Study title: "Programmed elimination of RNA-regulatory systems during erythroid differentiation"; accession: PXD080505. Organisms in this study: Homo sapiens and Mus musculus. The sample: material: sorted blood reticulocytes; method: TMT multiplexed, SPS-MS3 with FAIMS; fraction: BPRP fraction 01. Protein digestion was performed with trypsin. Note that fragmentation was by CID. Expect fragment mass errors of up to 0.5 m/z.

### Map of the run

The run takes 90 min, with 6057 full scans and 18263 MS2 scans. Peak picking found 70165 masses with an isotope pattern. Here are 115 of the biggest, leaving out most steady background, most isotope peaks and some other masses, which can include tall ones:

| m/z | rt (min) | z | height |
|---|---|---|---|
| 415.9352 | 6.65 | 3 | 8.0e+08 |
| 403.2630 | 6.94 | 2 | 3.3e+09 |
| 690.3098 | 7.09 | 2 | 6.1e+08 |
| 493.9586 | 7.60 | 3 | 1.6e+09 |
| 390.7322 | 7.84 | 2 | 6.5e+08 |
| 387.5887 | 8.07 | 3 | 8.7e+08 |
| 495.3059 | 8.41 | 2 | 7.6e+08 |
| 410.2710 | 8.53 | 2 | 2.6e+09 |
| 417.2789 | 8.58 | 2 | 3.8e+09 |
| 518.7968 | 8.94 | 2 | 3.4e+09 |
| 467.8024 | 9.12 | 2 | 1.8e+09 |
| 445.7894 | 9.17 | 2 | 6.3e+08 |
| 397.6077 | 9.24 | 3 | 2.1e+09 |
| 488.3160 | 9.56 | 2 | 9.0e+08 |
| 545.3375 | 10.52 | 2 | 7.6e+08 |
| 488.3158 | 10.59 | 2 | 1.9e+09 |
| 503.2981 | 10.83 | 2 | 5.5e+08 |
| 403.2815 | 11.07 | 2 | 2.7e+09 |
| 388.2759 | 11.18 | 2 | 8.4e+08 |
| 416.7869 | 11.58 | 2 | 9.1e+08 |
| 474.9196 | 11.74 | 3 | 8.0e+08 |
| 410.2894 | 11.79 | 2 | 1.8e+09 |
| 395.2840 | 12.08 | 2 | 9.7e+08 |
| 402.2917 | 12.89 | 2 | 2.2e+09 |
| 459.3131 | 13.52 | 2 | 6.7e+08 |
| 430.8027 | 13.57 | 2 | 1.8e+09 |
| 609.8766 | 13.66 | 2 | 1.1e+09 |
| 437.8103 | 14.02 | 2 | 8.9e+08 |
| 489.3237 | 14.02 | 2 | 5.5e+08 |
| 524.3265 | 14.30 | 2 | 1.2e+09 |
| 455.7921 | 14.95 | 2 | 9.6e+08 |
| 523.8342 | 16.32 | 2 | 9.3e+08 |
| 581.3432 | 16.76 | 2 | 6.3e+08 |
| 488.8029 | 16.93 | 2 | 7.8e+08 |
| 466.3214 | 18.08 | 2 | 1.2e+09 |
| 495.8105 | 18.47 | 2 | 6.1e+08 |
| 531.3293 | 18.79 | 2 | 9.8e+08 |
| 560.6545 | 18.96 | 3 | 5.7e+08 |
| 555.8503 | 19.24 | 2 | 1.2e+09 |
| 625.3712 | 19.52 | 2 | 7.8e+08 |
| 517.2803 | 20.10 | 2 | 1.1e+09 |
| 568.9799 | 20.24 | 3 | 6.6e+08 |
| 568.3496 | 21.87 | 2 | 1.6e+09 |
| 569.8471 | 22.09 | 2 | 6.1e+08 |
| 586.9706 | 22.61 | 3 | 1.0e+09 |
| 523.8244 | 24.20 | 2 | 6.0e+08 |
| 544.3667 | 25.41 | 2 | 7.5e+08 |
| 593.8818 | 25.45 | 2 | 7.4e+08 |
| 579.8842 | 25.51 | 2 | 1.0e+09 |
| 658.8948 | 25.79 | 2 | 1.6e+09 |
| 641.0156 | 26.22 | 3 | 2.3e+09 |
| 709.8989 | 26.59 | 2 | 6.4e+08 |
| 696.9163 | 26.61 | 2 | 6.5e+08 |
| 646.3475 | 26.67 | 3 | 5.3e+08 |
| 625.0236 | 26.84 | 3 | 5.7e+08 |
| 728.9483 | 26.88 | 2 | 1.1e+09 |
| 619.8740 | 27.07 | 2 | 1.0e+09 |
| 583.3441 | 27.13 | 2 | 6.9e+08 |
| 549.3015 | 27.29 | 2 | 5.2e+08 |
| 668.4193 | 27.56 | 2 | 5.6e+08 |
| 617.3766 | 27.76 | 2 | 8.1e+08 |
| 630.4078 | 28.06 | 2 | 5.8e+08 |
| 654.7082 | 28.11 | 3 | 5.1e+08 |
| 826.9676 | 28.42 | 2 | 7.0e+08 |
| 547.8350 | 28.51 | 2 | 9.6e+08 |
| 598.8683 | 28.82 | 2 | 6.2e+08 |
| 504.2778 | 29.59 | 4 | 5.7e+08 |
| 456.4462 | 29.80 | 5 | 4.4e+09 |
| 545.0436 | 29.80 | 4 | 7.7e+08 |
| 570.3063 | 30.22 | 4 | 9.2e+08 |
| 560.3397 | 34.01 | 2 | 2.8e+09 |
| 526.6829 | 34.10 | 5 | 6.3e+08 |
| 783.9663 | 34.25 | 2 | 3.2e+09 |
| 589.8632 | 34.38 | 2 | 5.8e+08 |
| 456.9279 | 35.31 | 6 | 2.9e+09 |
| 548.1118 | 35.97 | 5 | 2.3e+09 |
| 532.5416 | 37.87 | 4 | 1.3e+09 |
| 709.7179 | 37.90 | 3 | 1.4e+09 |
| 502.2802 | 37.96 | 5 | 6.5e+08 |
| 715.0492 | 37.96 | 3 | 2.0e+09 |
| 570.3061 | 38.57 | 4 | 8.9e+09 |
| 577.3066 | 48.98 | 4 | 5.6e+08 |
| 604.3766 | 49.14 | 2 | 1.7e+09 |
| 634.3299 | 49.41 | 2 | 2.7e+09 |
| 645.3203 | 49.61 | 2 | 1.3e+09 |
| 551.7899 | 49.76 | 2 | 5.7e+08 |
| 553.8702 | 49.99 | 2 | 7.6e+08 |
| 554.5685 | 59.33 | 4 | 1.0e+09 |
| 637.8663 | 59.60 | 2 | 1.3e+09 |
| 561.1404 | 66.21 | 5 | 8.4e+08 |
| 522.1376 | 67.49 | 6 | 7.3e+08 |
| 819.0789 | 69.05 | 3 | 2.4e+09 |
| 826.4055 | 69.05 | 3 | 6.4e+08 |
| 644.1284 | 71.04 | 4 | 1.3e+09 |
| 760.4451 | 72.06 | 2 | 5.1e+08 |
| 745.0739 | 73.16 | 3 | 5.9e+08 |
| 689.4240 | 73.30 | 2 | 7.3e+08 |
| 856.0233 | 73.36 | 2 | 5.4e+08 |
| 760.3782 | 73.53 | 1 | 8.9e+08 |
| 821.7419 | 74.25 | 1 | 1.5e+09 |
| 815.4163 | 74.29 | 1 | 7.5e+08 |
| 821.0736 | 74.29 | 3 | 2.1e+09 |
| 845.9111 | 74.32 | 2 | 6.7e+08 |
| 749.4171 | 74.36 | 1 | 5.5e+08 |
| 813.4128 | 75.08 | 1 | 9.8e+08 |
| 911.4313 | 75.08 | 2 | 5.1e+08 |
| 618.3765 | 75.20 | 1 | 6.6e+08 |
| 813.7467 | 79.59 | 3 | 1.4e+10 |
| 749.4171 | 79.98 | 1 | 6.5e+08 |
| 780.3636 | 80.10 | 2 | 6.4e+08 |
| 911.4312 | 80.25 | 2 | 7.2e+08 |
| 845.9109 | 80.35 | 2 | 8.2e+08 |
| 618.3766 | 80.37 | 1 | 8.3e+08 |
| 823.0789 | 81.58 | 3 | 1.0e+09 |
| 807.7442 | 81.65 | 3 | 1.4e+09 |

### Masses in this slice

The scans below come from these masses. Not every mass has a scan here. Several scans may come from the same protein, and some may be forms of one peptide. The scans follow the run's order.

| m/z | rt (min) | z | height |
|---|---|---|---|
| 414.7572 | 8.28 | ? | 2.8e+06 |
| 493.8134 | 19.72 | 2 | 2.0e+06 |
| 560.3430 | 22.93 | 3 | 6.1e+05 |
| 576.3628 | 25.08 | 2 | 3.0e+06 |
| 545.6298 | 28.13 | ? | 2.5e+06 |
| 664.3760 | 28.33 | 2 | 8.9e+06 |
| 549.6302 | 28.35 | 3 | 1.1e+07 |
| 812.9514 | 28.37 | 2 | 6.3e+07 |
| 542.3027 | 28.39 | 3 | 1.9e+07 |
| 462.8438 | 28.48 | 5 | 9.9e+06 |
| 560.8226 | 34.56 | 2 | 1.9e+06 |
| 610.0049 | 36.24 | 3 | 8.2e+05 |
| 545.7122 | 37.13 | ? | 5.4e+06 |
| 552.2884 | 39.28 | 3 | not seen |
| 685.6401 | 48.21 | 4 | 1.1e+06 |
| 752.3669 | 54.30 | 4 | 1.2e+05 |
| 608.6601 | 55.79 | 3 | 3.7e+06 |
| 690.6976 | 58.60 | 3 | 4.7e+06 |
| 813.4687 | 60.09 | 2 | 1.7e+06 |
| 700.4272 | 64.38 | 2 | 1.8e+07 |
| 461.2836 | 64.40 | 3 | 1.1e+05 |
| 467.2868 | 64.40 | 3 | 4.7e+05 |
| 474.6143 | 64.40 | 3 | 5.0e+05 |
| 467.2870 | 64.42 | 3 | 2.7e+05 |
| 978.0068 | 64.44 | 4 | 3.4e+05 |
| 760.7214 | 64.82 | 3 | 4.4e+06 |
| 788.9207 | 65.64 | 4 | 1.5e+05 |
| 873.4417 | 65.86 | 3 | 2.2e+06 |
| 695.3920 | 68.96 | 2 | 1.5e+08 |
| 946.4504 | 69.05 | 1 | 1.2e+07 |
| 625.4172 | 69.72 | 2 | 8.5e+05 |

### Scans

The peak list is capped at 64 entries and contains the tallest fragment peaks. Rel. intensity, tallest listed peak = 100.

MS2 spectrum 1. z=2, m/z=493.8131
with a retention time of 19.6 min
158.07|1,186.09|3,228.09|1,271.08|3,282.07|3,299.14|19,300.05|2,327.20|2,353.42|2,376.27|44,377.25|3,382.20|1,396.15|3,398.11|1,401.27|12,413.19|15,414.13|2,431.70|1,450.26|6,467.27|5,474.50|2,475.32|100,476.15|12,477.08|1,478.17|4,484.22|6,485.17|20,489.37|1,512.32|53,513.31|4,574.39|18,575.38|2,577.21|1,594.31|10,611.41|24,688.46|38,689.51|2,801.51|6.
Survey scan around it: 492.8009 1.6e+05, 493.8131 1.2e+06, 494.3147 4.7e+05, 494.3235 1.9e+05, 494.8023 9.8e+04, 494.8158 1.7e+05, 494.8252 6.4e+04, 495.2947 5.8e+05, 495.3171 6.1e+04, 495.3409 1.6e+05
Rank 1: NALNVVK[+229.1629] 0.98
Protein: C-Jun-amino-terminal kinase-interacting protein 4 (Spag9, Q58A65) (or a close relative)
Peak identities:
mz,ion
376.27,y1+
475.32,y2+
574.39,y3+
688.46,y4+
801.51,y5+
401.27,y5++
186.09,b2+
299.14,b3+
413.19,b4+
512.32,b5+
611.41,b6+
282.07,b3-NH3+
396.15,b4-NH3+
594.31,b6-NH3+
158.07,a2+
271.08,a3+
484.22,a5+
377.25,y1+ isotope
414.13,b4+ isotope
476.15,y2+ isotope
513.31,b5+ isotope
575.38,y3+ isotope
689.51,y4+ isotope

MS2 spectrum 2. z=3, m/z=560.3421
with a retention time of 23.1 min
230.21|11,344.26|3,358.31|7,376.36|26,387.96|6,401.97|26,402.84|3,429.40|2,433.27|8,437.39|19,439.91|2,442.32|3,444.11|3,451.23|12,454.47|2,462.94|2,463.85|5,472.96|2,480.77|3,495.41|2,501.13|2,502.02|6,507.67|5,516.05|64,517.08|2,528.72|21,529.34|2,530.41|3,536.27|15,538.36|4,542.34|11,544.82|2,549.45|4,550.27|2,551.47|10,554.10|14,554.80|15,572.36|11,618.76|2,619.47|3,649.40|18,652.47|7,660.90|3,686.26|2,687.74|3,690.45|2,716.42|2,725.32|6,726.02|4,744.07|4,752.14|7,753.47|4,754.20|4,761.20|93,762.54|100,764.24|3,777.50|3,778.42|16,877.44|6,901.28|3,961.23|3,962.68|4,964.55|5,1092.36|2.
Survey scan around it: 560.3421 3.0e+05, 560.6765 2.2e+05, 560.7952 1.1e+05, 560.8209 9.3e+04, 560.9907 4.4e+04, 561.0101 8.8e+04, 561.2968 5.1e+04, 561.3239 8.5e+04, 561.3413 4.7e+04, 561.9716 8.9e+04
Rank 1: [+229.1629]-K[+229.1629]QSVELC[+57.0215]K[+229.1629] 0.99
Protein: Clathrin heavy chain 1 (Cltc, Q68FD5)
Peak identities:
mz,ion
376.36,y1+
536.27,y2+
649.40,y3+
778.42,y4+
877.44,y5+
964.55,y6+
401.97,b3++
451.23,b4++
516.05,b5++
572.36,b6++
652.47,b7++

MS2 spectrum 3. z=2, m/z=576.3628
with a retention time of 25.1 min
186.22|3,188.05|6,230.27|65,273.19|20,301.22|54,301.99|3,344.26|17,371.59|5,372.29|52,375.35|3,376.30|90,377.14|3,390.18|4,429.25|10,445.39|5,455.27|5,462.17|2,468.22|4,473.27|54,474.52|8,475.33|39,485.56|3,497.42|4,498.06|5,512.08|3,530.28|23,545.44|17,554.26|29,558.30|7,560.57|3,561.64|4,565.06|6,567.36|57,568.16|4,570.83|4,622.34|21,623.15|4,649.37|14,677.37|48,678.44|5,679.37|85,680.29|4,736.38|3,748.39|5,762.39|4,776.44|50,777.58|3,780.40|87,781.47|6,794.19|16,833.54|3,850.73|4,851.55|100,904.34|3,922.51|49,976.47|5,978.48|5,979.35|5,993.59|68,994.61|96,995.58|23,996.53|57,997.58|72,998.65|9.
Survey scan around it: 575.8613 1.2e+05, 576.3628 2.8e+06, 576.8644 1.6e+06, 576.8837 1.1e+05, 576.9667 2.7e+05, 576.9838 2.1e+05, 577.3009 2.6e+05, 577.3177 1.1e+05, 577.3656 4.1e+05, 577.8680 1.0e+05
Rank 1: [+229.1629]-AATGFVK[+229.1629] 0.99
Protein: Alpha-synuclein (Snca, O55042)
Peak identities:
mz,ion
376.30,y1+
475.33,y2+
622.34,y3+
679.37,y4+
780.40,y5+
851.55,y6+
301.22,b1+
372.29,b2+
473.27,b3+
530.28,b4+
677.37,b5+
776.44,b6+
762.39,y5-H2O+
833.54,y6-H2O+
455.27,b3-H2O+
273.19,a1+
344.26,a2+
445.39,a3+
649.37,a5+
748.39,a6+
567.36,parent-H2O++
377.14,y1+ isotope
623.15,y3+ isotope
678.44,b5+ isotope
680.29,y4+ isotope
777.58,b6+ isotope
781.47,y5+ isotope

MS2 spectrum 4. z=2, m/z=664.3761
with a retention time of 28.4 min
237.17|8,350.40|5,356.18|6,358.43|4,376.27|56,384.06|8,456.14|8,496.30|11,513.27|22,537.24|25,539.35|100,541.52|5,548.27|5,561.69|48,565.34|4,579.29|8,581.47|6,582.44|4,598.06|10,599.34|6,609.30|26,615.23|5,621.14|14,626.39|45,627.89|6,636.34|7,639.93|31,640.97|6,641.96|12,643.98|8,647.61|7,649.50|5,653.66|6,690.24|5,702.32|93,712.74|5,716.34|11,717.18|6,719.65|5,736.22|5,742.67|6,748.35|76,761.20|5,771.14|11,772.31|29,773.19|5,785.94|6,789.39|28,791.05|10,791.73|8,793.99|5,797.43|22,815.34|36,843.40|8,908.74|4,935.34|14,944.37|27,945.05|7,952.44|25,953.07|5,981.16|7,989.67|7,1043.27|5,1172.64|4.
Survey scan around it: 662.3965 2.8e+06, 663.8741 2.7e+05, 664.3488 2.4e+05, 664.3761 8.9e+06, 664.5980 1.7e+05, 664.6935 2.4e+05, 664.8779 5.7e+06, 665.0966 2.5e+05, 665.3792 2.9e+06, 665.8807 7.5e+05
Rank 1: VANVELYYK[+229.1629] 0.99
Protein: Clathrin heavy chain 1 (Cltc, Q68FD5)
Peak identities:
mz,ion
376.27,y1+
539.35,y2+
702.32,y3+
815.34,y4+
944.37,y5+
579.29,y7++
384.06,b4+
513.27,b5+
626.39,b6+
789.39,b7+
952.44,b8+
797.43,y4-H2O+
496.30,b5-NH3+
609.30,b6-NH3+
772.31,b7-NH3+
935.34,b8-NH3+
356.18,a4+
773.19,b7-NH3+ isotope

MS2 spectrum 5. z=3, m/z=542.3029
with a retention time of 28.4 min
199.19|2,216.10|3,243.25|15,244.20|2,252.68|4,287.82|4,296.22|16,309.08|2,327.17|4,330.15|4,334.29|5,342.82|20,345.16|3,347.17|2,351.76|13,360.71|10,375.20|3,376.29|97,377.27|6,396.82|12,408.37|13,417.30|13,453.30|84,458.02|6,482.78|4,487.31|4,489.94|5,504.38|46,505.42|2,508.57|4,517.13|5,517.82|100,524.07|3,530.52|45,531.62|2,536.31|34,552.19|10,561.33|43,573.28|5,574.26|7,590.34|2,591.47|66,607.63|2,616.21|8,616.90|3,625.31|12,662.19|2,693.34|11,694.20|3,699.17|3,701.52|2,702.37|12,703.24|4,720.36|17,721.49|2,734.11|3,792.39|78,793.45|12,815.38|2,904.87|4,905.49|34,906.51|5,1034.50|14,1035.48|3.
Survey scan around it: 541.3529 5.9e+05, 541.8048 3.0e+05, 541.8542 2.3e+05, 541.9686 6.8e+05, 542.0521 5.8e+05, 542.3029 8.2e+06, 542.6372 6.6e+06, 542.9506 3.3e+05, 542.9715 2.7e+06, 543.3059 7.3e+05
Rank 1: [+229.1629]-ANYDVLESQK[+229.1629] 0.99
Protein: 26S proteasome non-ATPase regulatory subunit 9 (Psmd9, Q9CR00)
Peak identities:
mz,ion
376.29,y1+
504.38,y2+
252.68,y2++
591.47,y3+
296.22,y3++
720.36,y4+
360.71,y4++
417.30,y5++
693.34,b4+
792.39,b5+
396.82,b5++
905.49,b6+
453.30,b6++
1034.50,b7+
517.82,b7++
561.33,b8++
625.31,b9++
487.31,y2-NH3+
573.28,y3-H2O+
702.37,y4-H2O+
408.37,y5-H2O++
552.19,b8-H2O++
536.31,parent-H2O+++
377.27,y1+ isotope
505.42,y2+ isotope
694.20,b4+ isotope
703.24,y4-H2O+ isotope
721.49,y4+ isotope
793.45,b5+ isotope
906.51,b6+ isotope
1035.48,b7+ isotope

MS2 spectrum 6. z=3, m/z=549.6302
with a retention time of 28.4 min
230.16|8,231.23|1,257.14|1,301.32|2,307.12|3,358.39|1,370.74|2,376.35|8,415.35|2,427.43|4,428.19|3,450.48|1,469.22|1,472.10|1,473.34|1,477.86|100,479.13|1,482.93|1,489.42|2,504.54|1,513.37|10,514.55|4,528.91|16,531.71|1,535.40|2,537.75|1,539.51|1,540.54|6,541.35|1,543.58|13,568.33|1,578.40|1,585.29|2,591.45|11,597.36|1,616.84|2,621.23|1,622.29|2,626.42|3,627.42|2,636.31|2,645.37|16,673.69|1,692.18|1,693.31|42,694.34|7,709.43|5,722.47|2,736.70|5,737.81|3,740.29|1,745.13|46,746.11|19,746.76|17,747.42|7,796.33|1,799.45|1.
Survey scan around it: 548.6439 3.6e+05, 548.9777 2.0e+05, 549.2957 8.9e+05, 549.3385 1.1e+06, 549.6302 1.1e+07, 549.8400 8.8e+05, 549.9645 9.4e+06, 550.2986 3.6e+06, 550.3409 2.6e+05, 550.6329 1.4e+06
Compared with scan 5, the neutral mass is about 21.98 Da heavier. The peaks in common include scan 5's b4+, y1+ and y3+. Moved by the same mass, divided by the ion's charge: scan 5's b7++ to 528.91.
Rank 1: [+229.1629]-ANYDVLESQK[+229.1629] plus a sodium ion in place of a proton (+21.982 Da), site not determined 0.90
Protein: 26S proteasome non-ATPase regulatory subunit 9 (Psmd9, Q9CR00)
Peak identities:
mz,ion
376.35,y1+
591.45,y3+
477.86,y6++
616.84,y8++
415.35,b2+
693.31,b4+
528.91,b7++
694.34,b4+ isotope

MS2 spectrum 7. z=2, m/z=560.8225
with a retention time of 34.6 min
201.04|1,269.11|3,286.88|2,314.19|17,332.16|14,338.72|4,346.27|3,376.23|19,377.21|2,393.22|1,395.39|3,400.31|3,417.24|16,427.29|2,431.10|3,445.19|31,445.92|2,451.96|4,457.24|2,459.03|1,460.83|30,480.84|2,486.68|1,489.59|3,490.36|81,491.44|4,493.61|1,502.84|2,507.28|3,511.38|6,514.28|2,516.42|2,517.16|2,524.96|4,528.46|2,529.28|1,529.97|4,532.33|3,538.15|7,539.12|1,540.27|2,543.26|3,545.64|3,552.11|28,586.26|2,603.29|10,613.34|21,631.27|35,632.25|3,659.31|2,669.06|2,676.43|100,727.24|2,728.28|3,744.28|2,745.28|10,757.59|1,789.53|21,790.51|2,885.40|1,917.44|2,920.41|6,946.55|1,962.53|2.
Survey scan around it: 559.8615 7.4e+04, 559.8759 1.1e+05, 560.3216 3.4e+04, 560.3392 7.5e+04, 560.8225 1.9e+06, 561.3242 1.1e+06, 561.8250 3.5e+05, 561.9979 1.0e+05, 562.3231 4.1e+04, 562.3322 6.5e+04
Rank 1: VTMLWNK[+229.1629] 0.99
Protein: Eukaryotic translation initiation factor 2A (Eif2a, Q8BJW6)
Peak identities:
mz,ion
376.23,y1+
490.36,y2+
676.43,y3+
789.53,y4+
395.39,y4++
920.41,y5+
460.83,y5++
511.38,y6++
332.16,b3+
445.19,b4+
631.27,b5+
745.28,b6+
314.19,b3-H2O+
613.34,b5-H2O+
728.28,b6-NH3+
417.24,a4+
603.29,a5+
552.11,parent-H2O++
377.21,y1+ isotope
491.44,y2+ isotope
632.25,b5+ isotope
790.51,y4+ isotope

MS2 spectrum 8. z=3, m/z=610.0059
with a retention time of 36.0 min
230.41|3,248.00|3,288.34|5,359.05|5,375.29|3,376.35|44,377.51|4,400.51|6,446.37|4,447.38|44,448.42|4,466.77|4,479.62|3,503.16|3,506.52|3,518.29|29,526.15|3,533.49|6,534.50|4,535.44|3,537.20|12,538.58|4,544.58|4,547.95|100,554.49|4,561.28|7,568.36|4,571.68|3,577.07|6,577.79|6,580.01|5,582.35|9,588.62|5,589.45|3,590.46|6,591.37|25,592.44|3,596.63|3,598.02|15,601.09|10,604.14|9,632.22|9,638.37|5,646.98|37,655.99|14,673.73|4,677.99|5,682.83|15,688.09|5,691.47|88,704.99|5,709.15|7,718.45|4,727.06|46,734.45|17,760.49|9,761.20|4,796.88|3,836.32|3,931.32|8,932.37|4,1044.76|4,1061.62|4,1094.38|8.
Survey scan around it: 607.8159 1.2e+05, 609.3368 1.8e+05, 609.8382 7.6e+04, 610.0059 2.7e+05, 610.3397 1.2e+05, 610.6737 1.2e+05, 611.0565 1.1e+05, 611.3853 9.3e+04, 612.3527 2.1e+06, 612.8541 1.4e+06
Rank 1: [+229.1629]-ALFAQGNYSEAAK[+229.1629] 0.99
Protein: Clathrin heavy chain 1 (Cltc, Q68FD5)
Peak identities:
mz,ion
376.35,y1+
447.38,y2+
518.29,y3+
734.45,y5+
561.28,b3+
632.22,b4+
760.49,b5+
931.32,b7+
1094.38,b8+
547.95,b8++
591.37,b9++
655.99,b10++
691.47,b11++
727.06,b12++
582.35,b9-H2O++
646.98,b10-H2O++
682.83,b11-H2O++ or b11-NH3++
604.14,parent-H2O+++
377.51,y1+ isotope
448.42,y2+ isotope
932.37,b7+ isotope

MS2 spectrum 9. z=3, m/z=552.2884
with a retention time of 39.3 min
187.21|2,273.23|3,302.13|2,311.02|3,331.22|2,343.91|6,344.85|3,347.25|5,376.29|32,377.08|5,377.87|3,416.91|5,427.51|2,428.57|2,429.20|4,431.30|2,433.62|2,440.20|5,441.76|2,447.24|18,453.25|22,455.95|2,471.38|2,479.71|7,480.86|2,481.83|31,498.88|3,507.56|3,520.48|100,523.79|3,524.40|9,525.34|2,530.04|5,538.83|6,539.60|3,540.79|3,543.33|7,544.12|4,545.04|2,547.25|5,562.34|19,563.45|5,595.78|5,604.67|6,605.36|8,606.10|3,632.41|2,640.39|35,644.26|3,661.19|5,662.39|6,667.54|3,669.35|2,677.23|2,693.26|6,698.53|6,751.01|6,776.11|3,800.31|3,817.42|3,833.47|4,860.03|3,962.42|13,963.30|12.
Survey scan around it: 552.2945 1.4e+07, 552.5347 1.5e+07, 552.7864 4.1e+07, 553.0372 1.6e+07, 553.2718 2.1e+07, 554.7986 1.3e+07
Rank 1: [+229.1629]-GGGFLDGEMDAK[+229.1629] 0.99
Protein: CREB-regulated transcription coactivator 2 (Crtc2, Q3U182)
Peak identities:
mz,ion
376.29,y1+
447.24,y2+
562.34,y3+
693.26,y4+
440.20,y6++
661.19,b5+
833.47,b7+
962.42,b8+
481.83,b8++
640.39,b11++
563.45,y3+ isotope

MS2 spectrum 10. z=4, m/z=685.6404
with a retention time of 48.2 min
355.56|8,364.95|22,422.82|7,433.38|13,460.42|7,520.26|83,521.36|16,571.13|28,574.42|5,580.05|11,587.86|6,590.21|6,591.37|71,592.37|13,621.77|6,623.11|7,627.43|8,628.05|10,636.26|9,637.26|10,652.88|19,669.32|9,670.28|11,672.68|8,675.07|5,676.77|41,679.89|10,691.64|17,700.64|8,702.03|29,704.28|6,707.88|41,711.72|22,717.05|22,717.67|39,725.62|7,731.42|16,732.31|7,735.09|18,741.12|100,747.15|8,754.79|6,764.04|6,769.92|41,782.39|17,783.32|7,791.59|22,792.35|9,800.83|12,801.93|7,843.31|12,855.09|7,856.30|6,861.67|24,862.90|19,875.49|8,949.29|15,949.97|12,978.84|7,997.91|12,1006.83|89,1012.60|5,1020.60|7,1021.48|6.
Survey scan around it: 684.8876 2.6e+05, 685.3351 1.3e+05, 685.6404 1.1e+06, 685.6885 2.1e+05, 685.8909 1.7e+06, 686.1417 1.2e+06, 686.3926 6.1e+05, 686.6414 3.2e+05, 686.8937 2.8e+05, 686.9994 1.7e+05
Rank 1: [+229.1629]-K[+229.1629]LPTNQLQVTWEDHASGK[+229.1629] 0.99
Protein: Thioredoxin reductase 2, mitochondrial (Txnrd2, Q9JLT4)
Peak identities:
mz,ion
433.38,y2+
520.26,y3+
591.37,y4+
364.95,y5++
843.31,y6+
580.05,y8++
679.89,y10++
800.83,y12++
1020.60,y16++
700.64,b2+
1012.60,b5+
627.43,b7++
691.64,b8++
741.12,b9++
949.29,b12++
1006.83,b13++
769.92,b16+++
574.42,y4-NH3+
875.49,b11-H2O++
791.59,b10++ or y12-H2O++
521.36,y3+ isotope
592.37,y4+ isotope

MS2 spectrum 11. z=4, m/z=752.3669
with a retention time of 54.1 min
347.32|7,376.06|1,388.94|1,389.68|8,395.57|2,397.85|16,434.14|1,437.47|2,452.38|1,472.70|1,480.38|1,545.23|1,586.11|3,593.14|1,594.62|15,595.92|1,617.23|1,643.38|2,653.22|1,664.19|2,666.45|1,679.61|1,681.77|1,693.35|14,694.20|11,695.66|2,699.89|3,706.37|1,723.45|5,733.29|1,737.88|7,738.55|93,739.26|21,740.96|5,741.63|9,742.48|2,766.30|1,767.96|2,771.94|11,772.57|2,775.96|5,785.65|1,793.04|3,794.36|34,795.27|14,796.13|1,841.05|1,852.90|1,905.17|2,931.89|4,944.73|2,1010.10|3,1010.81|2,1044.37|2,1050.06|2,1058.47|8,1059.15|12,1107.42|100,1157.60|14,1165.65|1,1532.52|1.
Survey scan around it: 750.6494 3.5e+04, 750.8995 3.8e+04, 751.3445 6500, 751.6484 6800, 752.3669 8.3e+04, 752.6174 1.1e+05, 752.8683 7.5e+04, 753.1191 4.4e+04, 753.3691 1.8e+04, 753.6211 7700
Rank 1: [+229.1629]-SYNVTPPPIEESHPYFHEIYSDR 0.99
Protein: Bisphosphoglycerate mutase (Bpgm, P15327)
Peak identities:
mz,ion
775.96,y12++
1010.10,y16++
1058.47,y17++
1107.42,y18++
738.55,y18+++
1157.60,y19++
693.35,b4+
347.32,b4++
794.36,b5+
397.85,b5++
723.45,y11-H2O++
771.94,y19+++ or b12++
795.27,b5+ isotope

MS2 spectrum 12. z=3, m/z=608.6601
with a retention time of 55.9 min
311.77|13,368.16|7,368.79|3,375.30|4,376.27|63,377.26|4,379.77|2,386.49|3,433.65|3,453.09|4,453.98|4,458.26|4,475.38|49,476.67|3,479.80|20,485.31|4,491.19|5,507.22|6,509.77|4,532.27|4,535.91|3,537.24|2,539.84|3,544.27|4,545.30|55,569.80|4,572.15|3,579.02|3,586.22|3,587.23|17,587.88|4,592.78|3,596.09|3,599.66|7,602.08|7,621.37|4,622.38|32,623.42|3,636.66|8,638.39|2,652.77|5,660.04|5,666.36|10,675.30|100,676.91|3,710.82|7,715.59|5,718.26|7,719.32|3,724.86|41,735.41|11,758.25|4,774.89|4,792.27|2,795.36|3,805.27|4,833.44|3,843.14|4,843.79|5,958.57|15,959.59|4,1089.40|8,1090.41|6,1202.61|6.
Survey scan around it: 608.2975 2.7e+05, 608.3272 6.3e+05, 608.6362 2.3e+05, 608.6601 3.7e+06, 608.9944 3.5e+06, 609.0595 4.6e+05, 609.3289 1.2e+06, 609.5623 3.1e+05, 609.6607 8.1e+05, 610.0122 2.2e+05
Rank 1: [+229.1629]-DIQEGADMLM[+15.9949]VK[+229.1629] 0.99
Protein: Delta-aminolevulinic acid dehydratase (Alad, P10518)
Peak identities:
mz,ion
376.27,y1+
475.38,y2+
622.38,y3+
311.77,y3++
735.41,y4+
458.26,b2+
586.22,b3+
958.57,b7+
479.80,b7++
1089.40,b8+
545.30,b8++
1202.61,b9+
675.30,b10++
724.86,b11++
666.36,b10-H2O++
377.26,y1+ isotope
623.42,y3+ isotope
959.59,b7+ isotope
1090.41,b8+ isotope

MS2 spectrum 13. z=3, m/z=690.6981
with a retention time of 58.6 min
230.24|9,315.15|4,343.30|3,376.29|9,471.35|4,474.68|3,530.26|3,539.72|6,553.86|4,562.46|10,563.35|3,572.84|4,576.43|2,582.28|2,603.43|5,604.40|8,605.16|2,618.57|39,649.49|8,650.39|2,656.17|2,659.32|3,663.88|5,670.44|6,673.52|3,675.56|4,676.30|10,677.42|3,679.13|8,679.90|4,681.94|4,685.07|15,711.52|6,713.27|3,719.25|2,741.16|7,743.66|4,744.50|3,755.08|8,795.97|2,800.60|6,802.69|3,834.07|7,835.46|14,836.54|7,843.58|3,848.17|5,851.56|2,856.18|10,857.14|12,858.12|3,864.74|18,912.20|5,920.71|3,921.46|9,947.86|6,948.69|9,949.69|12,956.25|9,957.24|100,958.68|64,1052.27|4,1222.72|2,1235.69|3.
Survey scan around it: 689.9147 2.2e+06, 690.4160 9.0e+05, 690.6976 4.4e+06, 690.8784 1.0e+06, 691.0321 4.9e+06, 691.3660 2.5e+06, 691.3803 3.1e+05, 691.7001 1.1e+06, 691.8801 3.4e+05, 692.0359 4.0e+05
Rank 1: not identified

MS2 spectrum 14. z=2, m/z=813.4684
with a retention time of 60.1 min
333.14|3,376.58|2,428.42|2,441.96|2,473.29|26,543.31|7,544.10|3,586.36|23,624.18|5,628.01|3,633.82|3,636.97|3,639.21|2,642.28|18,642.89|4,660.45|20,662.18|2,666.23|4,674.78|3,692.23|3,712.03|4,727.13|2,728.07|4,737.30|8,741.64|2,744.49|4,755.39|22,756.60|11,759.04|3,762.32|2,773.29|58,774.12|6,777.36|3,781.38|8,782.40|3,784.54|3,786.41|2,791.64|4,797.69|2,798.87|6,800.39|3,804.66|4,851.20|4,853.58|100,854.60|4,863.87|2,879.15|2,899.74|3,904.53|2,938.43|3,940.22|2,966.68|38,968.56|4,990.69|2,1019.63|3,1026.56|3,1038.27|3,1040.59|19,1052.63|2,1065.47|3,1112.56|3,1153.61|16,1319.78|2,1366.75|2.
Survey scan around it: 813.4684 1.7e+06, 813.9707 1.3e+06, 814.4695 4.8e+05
Rank 1: DSEQTVIPAVIPK[+229.1629] 0.99
Protein: Serine/threonine-protein kinase WNK1 (Wnk1, P83741)
Peak identities:
mz,ion
473.29,y2+
586.36,y3+
853.58,y6+
966.68,y7+
660.45,b6+
773.29,b7+
1040.59,b10+
1153.61,b11+
543.31,b5-H2O+
642.28,b6-H2O+
755.39,b7-H2O+
804.66,parent-H2O++
774.12,b7+ isotope
854.60,y6+ isotope

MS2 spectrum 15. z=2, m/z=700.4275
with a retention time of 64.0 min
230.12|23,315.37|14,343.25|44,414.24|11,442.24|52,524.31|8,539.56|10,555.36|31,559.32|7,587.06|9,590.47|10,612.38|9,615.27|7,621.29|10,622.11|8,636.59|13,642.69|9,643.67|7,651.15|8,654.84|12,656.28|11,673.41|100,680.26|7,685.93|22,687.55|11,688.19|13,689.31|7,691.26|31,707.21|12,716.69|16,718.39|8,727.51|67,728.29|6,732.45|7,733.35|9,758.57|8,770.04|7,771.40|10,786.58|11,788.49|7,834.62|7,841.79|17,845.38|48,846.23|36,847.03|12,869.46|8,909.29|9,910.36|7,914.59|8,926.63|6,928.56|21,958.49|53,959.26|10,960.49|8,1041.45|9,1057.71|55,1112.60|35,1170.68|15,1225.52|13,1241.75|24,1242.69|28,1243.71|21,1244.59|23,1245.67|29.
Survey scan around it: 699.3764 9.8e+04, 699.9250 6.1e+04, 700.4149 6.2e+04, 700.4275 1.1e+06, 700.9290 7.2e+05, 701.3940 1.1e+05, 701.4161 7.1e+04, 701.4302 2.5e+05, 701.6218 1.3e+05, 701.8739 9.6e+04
Rank 1: [+229.1629]-LVLGDNSLAIR 0.99
Protein: Aspartate aminotransferase, cytoplasmic (Got1, P05201)
Peak identities:
mz,ion
559.32,y5+
673.41,y6+
788.49,y7+
845.38,y8+
958.49,y9+
1057.71,y10+
343.25,b1+
442.24,b2+
555.36,b3+
612.38,b4+
727.51,b5+
928.56,b7+
1041.45,b8+
1112.60,b9+
771.40,y7-NH3+
315.37,a1+
414.24,a2+ or y8-H2O++
691.26,parent-H2O++

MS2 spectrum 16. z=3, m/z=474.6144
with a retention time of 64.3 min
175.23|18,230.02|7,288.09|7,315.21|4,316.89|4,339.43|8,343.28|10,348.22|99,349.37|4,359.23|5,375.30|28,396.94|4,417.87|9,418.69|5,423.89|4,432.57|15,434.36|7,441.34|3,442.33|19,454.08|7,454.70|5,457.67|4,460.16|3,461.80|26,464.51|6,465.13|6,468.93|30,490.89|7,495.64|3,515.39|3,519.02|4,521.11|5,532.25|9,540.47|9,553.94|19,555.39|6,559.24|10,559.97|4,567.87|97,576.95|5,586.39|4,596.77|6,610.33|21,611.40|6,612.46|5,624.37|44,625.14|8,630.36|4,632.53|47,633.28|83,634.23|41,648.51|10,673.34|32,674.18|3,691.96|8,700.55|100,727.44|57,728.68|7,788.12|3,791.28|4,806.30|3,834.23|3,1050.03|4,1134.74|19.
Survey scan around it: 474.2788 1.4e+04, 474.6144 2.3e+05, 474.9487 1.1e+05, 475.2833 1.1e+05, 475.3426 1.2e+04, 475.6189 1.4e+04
Rank 1: [+229.1629]-LVLGDNSLAIR, carrying a sodium ion in place of a proton (+21.982 Da) at an undetermined site 0.40
Protein: Aspartate aminotransferase, cytoplasmic (Got1, P05201), if the peptide is right
Peak identities:
mz,ion
175.23,y1+
288.09,y2+
359.23,y3+
559.24,y5+
673.34,y6+
434.36,y8++
490.89,y9++
540.47,y10++
343.28,b1+
442.33,b2+
555.39,b3+
375.30,b5++
432.57,b6++
532.25,b8++
1134.74,b9+
567.87,b9++
624.37,b10++
315.21,a1+
468.93,parent-H2O+++
674.18,y6+ isotope

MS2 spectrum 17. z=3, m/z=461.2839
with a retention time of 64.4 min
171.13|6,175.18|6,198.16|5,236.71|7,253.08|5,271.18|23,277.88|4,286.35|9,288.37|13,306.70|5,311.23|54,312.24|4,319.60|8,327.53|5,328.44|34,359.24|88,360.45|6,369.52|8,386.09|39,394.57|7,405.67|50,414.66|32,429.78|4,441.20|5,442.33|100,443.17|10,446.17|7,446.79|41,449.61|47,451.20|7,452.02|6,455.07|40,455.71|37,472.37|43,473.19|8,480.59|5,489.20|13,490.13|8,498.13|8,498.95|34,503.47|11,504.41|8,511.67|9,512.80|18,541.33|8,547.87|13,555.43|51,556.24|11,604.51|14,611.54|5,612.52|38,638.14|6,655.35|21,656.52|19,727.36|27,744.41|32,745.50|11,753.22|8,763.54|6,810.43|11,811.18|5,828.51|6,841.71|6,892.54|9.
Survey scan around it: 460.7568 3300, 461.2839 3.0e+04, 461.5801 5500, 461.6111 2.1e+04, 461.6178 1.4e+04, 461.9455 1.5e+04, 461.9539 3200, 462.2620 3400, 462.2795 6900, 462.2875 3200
Compared with scan 15, the neutral mass is about 18.01 Da lighter. Recurring here: that scan's b2+, b3+, b4+ and b5+. Shifted by that mass: that scan's y5+ to 541.33, y6+ to 655.35.
Rank 1: [+229.1629]-LVLGDNS[-18.0106]LAIR 0.90
Protein: Aspartate aminotransferase, cytoplasmic (Got1, P05201)
Peak identities:
mz,ion
175.18,y1+
359.24,y3+
472.37,y4+
236.71,y4++
541.33,y5+
655.35,y6+
328.44,y6++
386.09,y7++
414.66,y8++
442.33,b2+
555.43,b3+
612.52,b4+
727.36,b5+
512.80,b8++
547.87,b9++
604.51,b10++
810.43,y8-NH3+
892.54,b7-H2O+
446.79,b7-H2O++
503.47,b8-H2O++
271.18,y5++ or y2-NH3+
443.17,b2+ isotope
473.19,y4+ isotope
556.24,b3+ isotope

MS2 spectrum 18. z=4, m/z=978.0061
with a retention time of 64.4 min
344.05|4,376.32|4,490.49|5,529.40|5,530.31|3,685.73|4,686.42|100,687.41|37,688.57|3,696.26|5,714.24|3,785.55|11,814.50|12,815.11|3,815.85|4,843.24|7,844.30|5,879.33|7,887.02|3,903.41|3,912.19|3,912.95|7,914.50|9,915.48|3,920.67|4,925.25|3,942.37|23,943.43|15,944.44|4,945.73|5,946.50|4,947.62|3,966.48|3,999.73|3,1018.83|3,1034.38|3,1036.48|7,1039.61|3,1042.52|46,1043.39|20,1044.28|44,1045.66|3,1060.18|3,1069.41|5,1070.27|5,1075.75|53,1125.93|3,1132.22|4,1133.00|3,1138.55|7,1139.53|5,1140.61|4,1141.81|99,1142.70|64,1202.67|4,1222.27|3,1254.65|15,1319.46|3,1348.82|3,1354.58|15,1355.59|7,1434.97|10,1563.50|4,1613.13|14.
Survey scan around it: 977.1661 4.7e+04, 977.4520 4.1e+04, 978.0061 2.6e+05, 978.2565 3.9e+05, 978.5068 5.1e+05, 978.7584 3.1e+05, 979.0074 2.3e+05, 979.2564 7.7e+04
Rank 1: [+229.1629]-DALPEYSTFDVNM[+15.9949]K[+229.1629]PVPQEAC[+57.0215]QEVPVNK[+229.1629] 0.90
Protein: Large ribosomal subunit protein bL19m (Mrpl19, Q9D338)
Peak identities:
mz,ion
376.32,y1+
490.49,y2+
686.42,y4+
785.55,y5+
914.50,y6+
1042.52,y7+
1202.67,y8+
814.50,y12++
529.40,b3+
1141.81,b16++
1354.58,b20++
687.41,y4+ isotope
915.48,y6+ isotope
1043.39,y7+ isotope

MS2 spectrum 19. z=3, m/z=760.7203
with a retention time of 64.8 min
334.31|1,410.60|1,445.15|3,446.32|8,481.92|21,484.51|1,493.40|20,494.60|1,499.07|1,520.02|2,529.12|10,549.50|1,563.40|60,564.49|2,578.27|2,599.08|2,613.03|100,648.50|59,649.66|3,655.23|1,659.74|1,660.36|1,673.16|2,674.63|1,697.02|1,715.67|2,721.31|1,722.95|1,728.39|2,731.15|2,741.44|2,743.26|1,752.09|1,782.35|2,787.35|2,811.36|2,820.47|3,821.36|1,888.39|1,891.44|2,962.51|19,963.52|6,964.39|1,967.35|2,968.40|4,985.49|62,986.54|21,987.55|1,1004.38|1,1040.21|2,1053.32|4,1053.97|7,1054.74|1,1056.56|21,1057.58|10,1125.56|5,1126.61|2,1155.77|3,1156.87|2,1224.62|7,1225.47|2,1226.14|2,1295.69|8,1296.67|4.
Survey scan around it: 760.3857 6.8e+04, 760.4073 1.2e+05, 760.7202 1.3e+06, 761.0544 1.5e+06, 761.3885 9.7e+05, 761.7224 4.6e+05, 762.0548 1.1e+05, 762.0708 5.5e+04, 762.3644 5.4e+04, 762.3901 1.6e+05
Rank 1: [+229.1629]-DFGGDVAAYVAPTNDLNGVR 0.99
Protein: Clustered mitochondria protein homolog (Cluh, Q5SW19)
Peak identities:
mz,ion
787.35,y7+
985.49,y9+
493.40,y9++
1056.56,y10+
529.12,y10++
1155.77,y11+
731.15,y14++
820.47,b6+
962.51,b8+
481.92,b8++
1125.56,b9+
563.40,b9++
1224.62,b10+
613.03,b10++
1295.69,b11+
648.50,b11++
821.36,b6+ isotope
963.52,b8+ isotope
986.54,y9+ isotope
1057.58,y10+ isotope
1126.61,b9+ isotope
1156.87,y11+ isotope
1225.47,b10+ isotope
1296.67,b11+ isotope

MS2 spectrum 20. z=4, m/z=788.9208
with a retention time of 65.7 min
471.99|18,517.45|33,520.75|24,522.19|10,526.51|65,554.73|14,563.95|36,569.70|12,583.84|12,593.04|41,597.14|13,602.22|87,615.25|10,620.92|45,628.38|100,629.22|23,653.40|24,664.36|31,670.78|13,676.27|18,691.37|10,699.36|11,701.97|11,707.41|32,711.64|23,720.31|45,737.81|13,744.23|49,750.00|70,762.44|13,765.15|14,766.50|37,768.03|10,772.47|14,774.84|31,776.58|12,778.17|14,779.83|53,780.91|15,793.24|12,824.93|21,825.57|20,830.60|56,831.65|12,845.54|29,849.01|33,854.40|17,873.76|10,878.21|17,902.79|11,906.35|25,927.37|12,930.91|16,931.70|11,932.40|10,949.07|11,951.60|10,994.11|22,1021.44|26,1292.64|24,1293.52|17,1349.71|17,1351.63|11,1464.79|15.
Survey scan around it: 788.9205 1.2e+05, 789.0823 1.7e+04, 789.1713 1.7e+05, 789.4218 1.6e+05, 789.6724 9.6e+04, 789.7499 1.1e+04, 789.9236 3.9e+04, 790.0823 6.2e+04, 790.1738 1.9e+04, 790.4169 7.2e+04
Rank 1: [+229.1629]-EK[+229.1629]PELAEPSHLNGPSSDLEAAFLSR 0.99
Protein: Serine/threonine-protein kinase WNK1 (Wnk1, P83741)
Peak identities:
mz,ion
522.19,y4+
593.04,y5+
664.36,y6+
793.24,y7+
906.35,y8+
1021.44,y9+
1292.64,y12+
1349.71,y13+
737.81,y21+++
932.40,y24+++
471.99,b4++
563.95,b6++
628.38,b7++
720.31,b9++
845.54,b11++
902.79,b12++
602.22,b12+++
930.91,b13++
620.92,b13+++
750.00,b17+++
830.60,b19+++
699.36,b2-NH3+
554.73,y10++ or b6-H2O++
1293.52,y12+ isotope

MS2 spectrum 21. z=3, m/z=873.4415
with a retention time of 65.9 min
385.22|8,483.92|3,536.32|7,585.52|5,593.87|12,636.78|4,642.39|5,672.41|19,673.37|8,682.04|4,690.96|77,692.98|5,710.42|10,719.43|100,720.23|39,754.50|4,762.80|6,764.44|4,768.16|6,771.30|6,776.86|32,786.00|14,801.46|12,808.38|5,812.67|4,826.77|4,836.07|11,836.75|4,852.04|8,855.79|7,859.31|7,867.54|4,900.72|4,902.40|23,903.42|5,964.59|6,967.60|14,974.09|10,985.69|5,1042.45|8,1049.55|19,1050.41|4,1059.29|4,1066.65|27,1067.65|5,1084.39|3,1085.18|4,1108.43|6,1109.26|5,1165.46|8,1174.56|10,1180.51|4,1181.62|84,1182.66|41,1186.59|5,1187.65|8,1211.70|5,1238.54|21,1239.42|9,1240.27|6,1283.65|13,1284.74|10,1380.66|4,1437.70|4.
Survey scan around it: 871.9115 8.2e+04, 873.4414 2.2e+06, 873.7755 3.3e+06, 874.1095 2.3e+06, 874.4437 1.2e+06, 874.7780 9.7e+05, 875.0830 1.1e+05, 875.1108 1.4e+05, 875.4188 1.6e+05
Rank 1: [+229.1629]-GSEGLYMVN[+0.9840]GPPHFTESTVLPR 0.99
Protein: Eukaryotic translation initiation factor 2A (Eif2a, Q8BJW6)
Peak identities:
mz,ion
385.22,y3+
585.52,y5+
672.41,y6+
801.46,y7+
902.40,y8+
1049.55,y9+
1186.59,y10+
593.87,y10++
1283.65,y11+
642.39,y11++
1380.66,y12+
690.96,y12++
1437.70,y13+
719.43,y13++
776.86,y14++
826.77,y15++
967.60,b7+
1066.65,b8+
1181.62,b9+
1238.54,b10+
1174.56,b20++
710.42,y13-H2O++
1165.46,b20-H2O++ or b20-NH3++
867.54,parent-H2O+++
903.42,y8+ isotope
1050.41,y9+ isotope
1067.65,b8+ isotope
1182.66,b9+ isotope
1239.42,b10+ isotope
1284.74,y11+ isotope

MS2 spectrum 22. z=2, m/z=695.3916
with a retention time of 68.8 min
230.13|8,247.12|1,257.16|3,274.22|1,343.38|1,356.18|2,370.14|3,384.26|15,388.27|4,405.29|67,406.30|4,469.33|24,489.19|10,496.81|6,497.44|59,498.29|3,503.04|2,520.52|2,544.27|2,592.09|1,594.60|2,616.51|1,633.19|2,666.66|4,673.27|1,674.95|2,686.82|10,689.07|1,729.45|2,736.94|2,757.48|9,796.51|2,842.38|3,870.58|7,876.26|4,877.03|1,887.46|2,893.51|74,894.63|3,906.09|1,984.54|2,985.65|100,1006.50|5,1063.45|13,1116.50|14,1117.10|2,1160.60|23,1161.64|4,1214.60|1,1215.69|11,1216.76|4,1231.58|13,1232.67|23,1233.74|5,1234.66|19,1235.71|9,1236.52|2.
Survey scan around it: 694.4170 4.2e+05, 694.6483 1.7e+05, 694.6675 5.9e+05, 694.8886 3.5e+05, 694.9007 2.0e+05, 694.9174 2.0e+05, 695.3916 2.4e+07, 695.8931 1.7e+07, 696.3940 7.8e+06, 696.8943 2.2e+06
Rank 1: [+229.1629]-PGLPYLDMVR 0.99
Protein: Delta-aminolevulinic acid dehydratase (Alad, P10518)
Peak identities:
mz,ion
274.22,y2+
405.29,y3+
796.51,y6+
893.51,y7+
1006.50,y8+
1063.45,y9+
384.26,b2+
497.44,b3+
594.60,b4+
757.48,b5+
870.58,b6+
985.65,b7+
1116.50,b8+
1215.69,b9+
257.16,y2-NH3+
388.27,y3-NH3+
469.33,a3+
406.30,y3+ isotope
498.29,b3+ isotope
894.63,y7+ isotope
1216.76,b9+ isotope

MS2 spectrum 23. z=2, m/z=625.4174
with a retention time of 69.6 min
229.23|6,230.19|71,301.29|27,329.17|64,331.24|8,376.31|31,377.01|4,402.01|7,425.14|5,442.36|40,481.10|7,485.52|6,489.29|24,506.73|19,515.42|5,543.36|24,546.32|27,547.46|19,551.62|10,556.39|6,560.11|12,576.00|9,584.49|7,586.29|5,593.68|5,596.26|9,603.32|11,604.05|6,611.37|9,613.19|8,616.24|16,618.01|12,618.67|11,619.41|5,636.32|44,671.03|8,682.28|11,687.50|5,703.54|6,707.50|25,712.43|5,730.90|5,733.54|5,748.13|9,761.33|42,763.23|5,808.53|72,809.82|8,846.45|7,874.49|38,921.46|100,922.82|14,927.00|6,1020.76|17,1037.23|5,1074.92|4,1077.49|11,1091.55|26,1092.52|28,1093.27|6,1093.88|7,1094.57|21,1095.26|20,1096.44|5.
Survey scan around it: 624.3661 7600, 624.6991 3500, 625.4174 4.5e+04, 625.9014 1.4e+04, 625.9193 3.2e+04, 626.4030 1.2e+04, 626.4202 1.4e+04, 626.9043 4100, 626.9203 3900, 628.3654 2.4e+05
Rank 1: [+229.1629]-VLTAFLK[+229.1629] 0.99
Protein: BCL2 like 12 (Bcl2l12, Q9D3J3)
Peak identities:
mz,ion
376.31,y1+
489.29,y2+
636.32,y3+
707.50,y4+
808.53,y5+
921.46,y6+
329.17,b1+
442.36,b2+
543.36,b3+
761.33,b5+
874.49,b6+
619.41,y3-NH3+
596.26,b4-H2O+
301.29,a1+
515.42,a3+
586.29,a4+
846.45,a6+
616.24,parent-H2O++

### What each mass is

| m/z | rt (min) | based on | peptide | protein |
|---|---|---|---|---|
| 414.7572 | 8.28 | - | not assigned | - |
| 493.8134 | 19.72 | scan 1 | NALNVVK[+229.1629] | Spag9 (or a close relative) |
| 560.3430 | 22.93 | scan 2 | [+229.1629]-K[+229.1629]QSVELC[+57.0215]K[+229.1629] | Cltc |
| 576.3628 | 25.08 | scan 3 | [+229.1629]-AATGFVK[+229.1629] | Snca |
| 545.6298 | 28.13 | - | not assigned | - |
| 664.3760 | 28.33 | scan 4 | VANVELYYK[+229.1629] | Cltc |
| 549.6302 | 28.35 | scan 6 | [+229.1629]-ANYDVLESQK[+229.1629] with a sodium ion in place of a proton (+21.982 Da) (unlocalised) | Psmd9 |
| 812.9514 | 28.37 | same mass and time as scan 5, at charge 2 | [+229.1629]-ANYDVLESQK[+229.1629] | Psmd9 |
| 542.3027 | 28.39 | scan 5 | [+229.1629]-ANYDVLESQK[+229.1629] | Psmd9 |
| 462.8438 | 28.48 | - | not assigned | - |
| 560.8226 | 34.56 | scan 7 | VTMLWNK[+229.1629] | Eif2a |
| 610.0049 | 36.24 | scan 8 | [+229.1629]-ALFAQGNYSEAAK[+229.1629] | Cltc |
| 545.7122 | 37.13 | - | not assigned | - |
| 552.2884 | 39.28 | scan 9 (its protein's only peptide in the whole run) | [+229.1629]-GGGFLDGEMDAK[+229.1629] | Crtc2 (rests on one peptide) |
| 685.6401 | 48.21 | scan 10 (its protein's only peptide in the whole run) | [+229.1629]-K[+229.1629]LPTNQLQVTWEDHASGK[+229.1629] | Txnrd2 (rests on one peptide) |
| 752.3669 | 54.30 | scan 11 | [+229.1629]-SYNVTPPPIEESHPYFHEIYSDR | Bpgm |
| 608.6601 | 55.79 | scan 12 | [+229.1629]-DIQEGADMLM[+15.9949]VK[+229.1629] | Alad |
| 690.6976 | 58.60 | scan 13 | not assigned | - |
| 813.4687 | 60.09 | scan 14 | DSEQTVIPAVIPK[+229.1629] | Wnk1 |
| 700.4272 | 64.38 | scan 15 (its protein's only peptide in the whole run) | [+229.1629]-LVLGDNSLAIR | Got1 (rests on one peptide) |
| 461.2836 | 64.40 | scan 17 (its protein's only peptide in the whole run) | [+229.1629]-LVLGDNS[-18.0106]LAIR | Got1 (rests on one peptide) |
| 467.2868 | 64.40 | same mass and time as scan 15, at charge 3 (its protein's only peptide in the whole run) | [+229.1629]-LVLGDNSLAIR | Got1 (rests on one peptide) |
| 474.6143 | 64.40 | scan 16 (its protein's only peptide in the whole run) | [+229.1629]-LVLGDNSLAIR, carrying a sodium ion in place of a proton (+21.982 Da) at an undetermined site (only a guess) | Got1, if the peptide is right (rests on one peptide) |
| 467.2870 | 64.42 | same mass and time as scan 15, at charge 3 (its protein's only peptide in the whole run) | [+229.1629]-LVLGDNSLAIR | Got1 (rests on one peptide) |
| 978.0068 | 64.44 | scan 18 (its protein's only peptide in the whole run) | [+229.1629]-DALPEYSTFDVNM[+15.9949]K[+229.1629]PVPQEAC[+57.0215]QEVPVNK[+229.1629] | Mrpl19 (rests on one peptide) |
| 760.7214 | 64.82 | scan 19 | [+229.1629]-DFGGDVAAYVAPTNDLNGVR | Cluh |
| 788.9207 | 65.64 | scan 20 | [+229.1629]-EK[+229.1629]PELAEPSHLNGPSSDLEAAFLSR | Wnk1 |
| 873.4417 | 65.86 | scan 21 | [+229.1629]-GSEGLYMVN[+0.9840]GPPHFTESTVLPR | Eif2a |
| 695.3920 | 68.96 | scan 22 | [+229.1629]-PGLPYLDMVR | Alad |
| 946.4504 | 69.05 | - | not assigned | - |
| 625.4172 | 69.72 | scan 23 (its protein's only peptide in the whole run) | [+229.1629]-VLTAFLK[+229.1629] | Bcl2l12 (rests on one peptide) |

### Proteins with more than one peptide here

- Scans 2, 4 and 8: 3 peptides of Clathrin heavy chain 1 (Cltc, Q68FD5). These scans cover residues 370-382, 1398-1406 and 1522-1529 of its 1675 residues.
- Scans 7 and 21: 2 peptides of Eukaryotic translation initiation factor 2A (Eif2a, Q8BJW6). These scans cover residues 12-33 and 224-230 of its 581 residues.
- Scans 12 and 22: 2 peptides of Delta-aminolevulinic acid dehydratase (Alad, P10518). These scans cover residues 241-262 of its 330 residues.
- Scans 14 and 20: 2 peptides of Serine/threonine-protein kinase WNK1 (Wnk1, P83741). These scans cover residues 1978-1990 and 1992-2016 of its 2377 residues.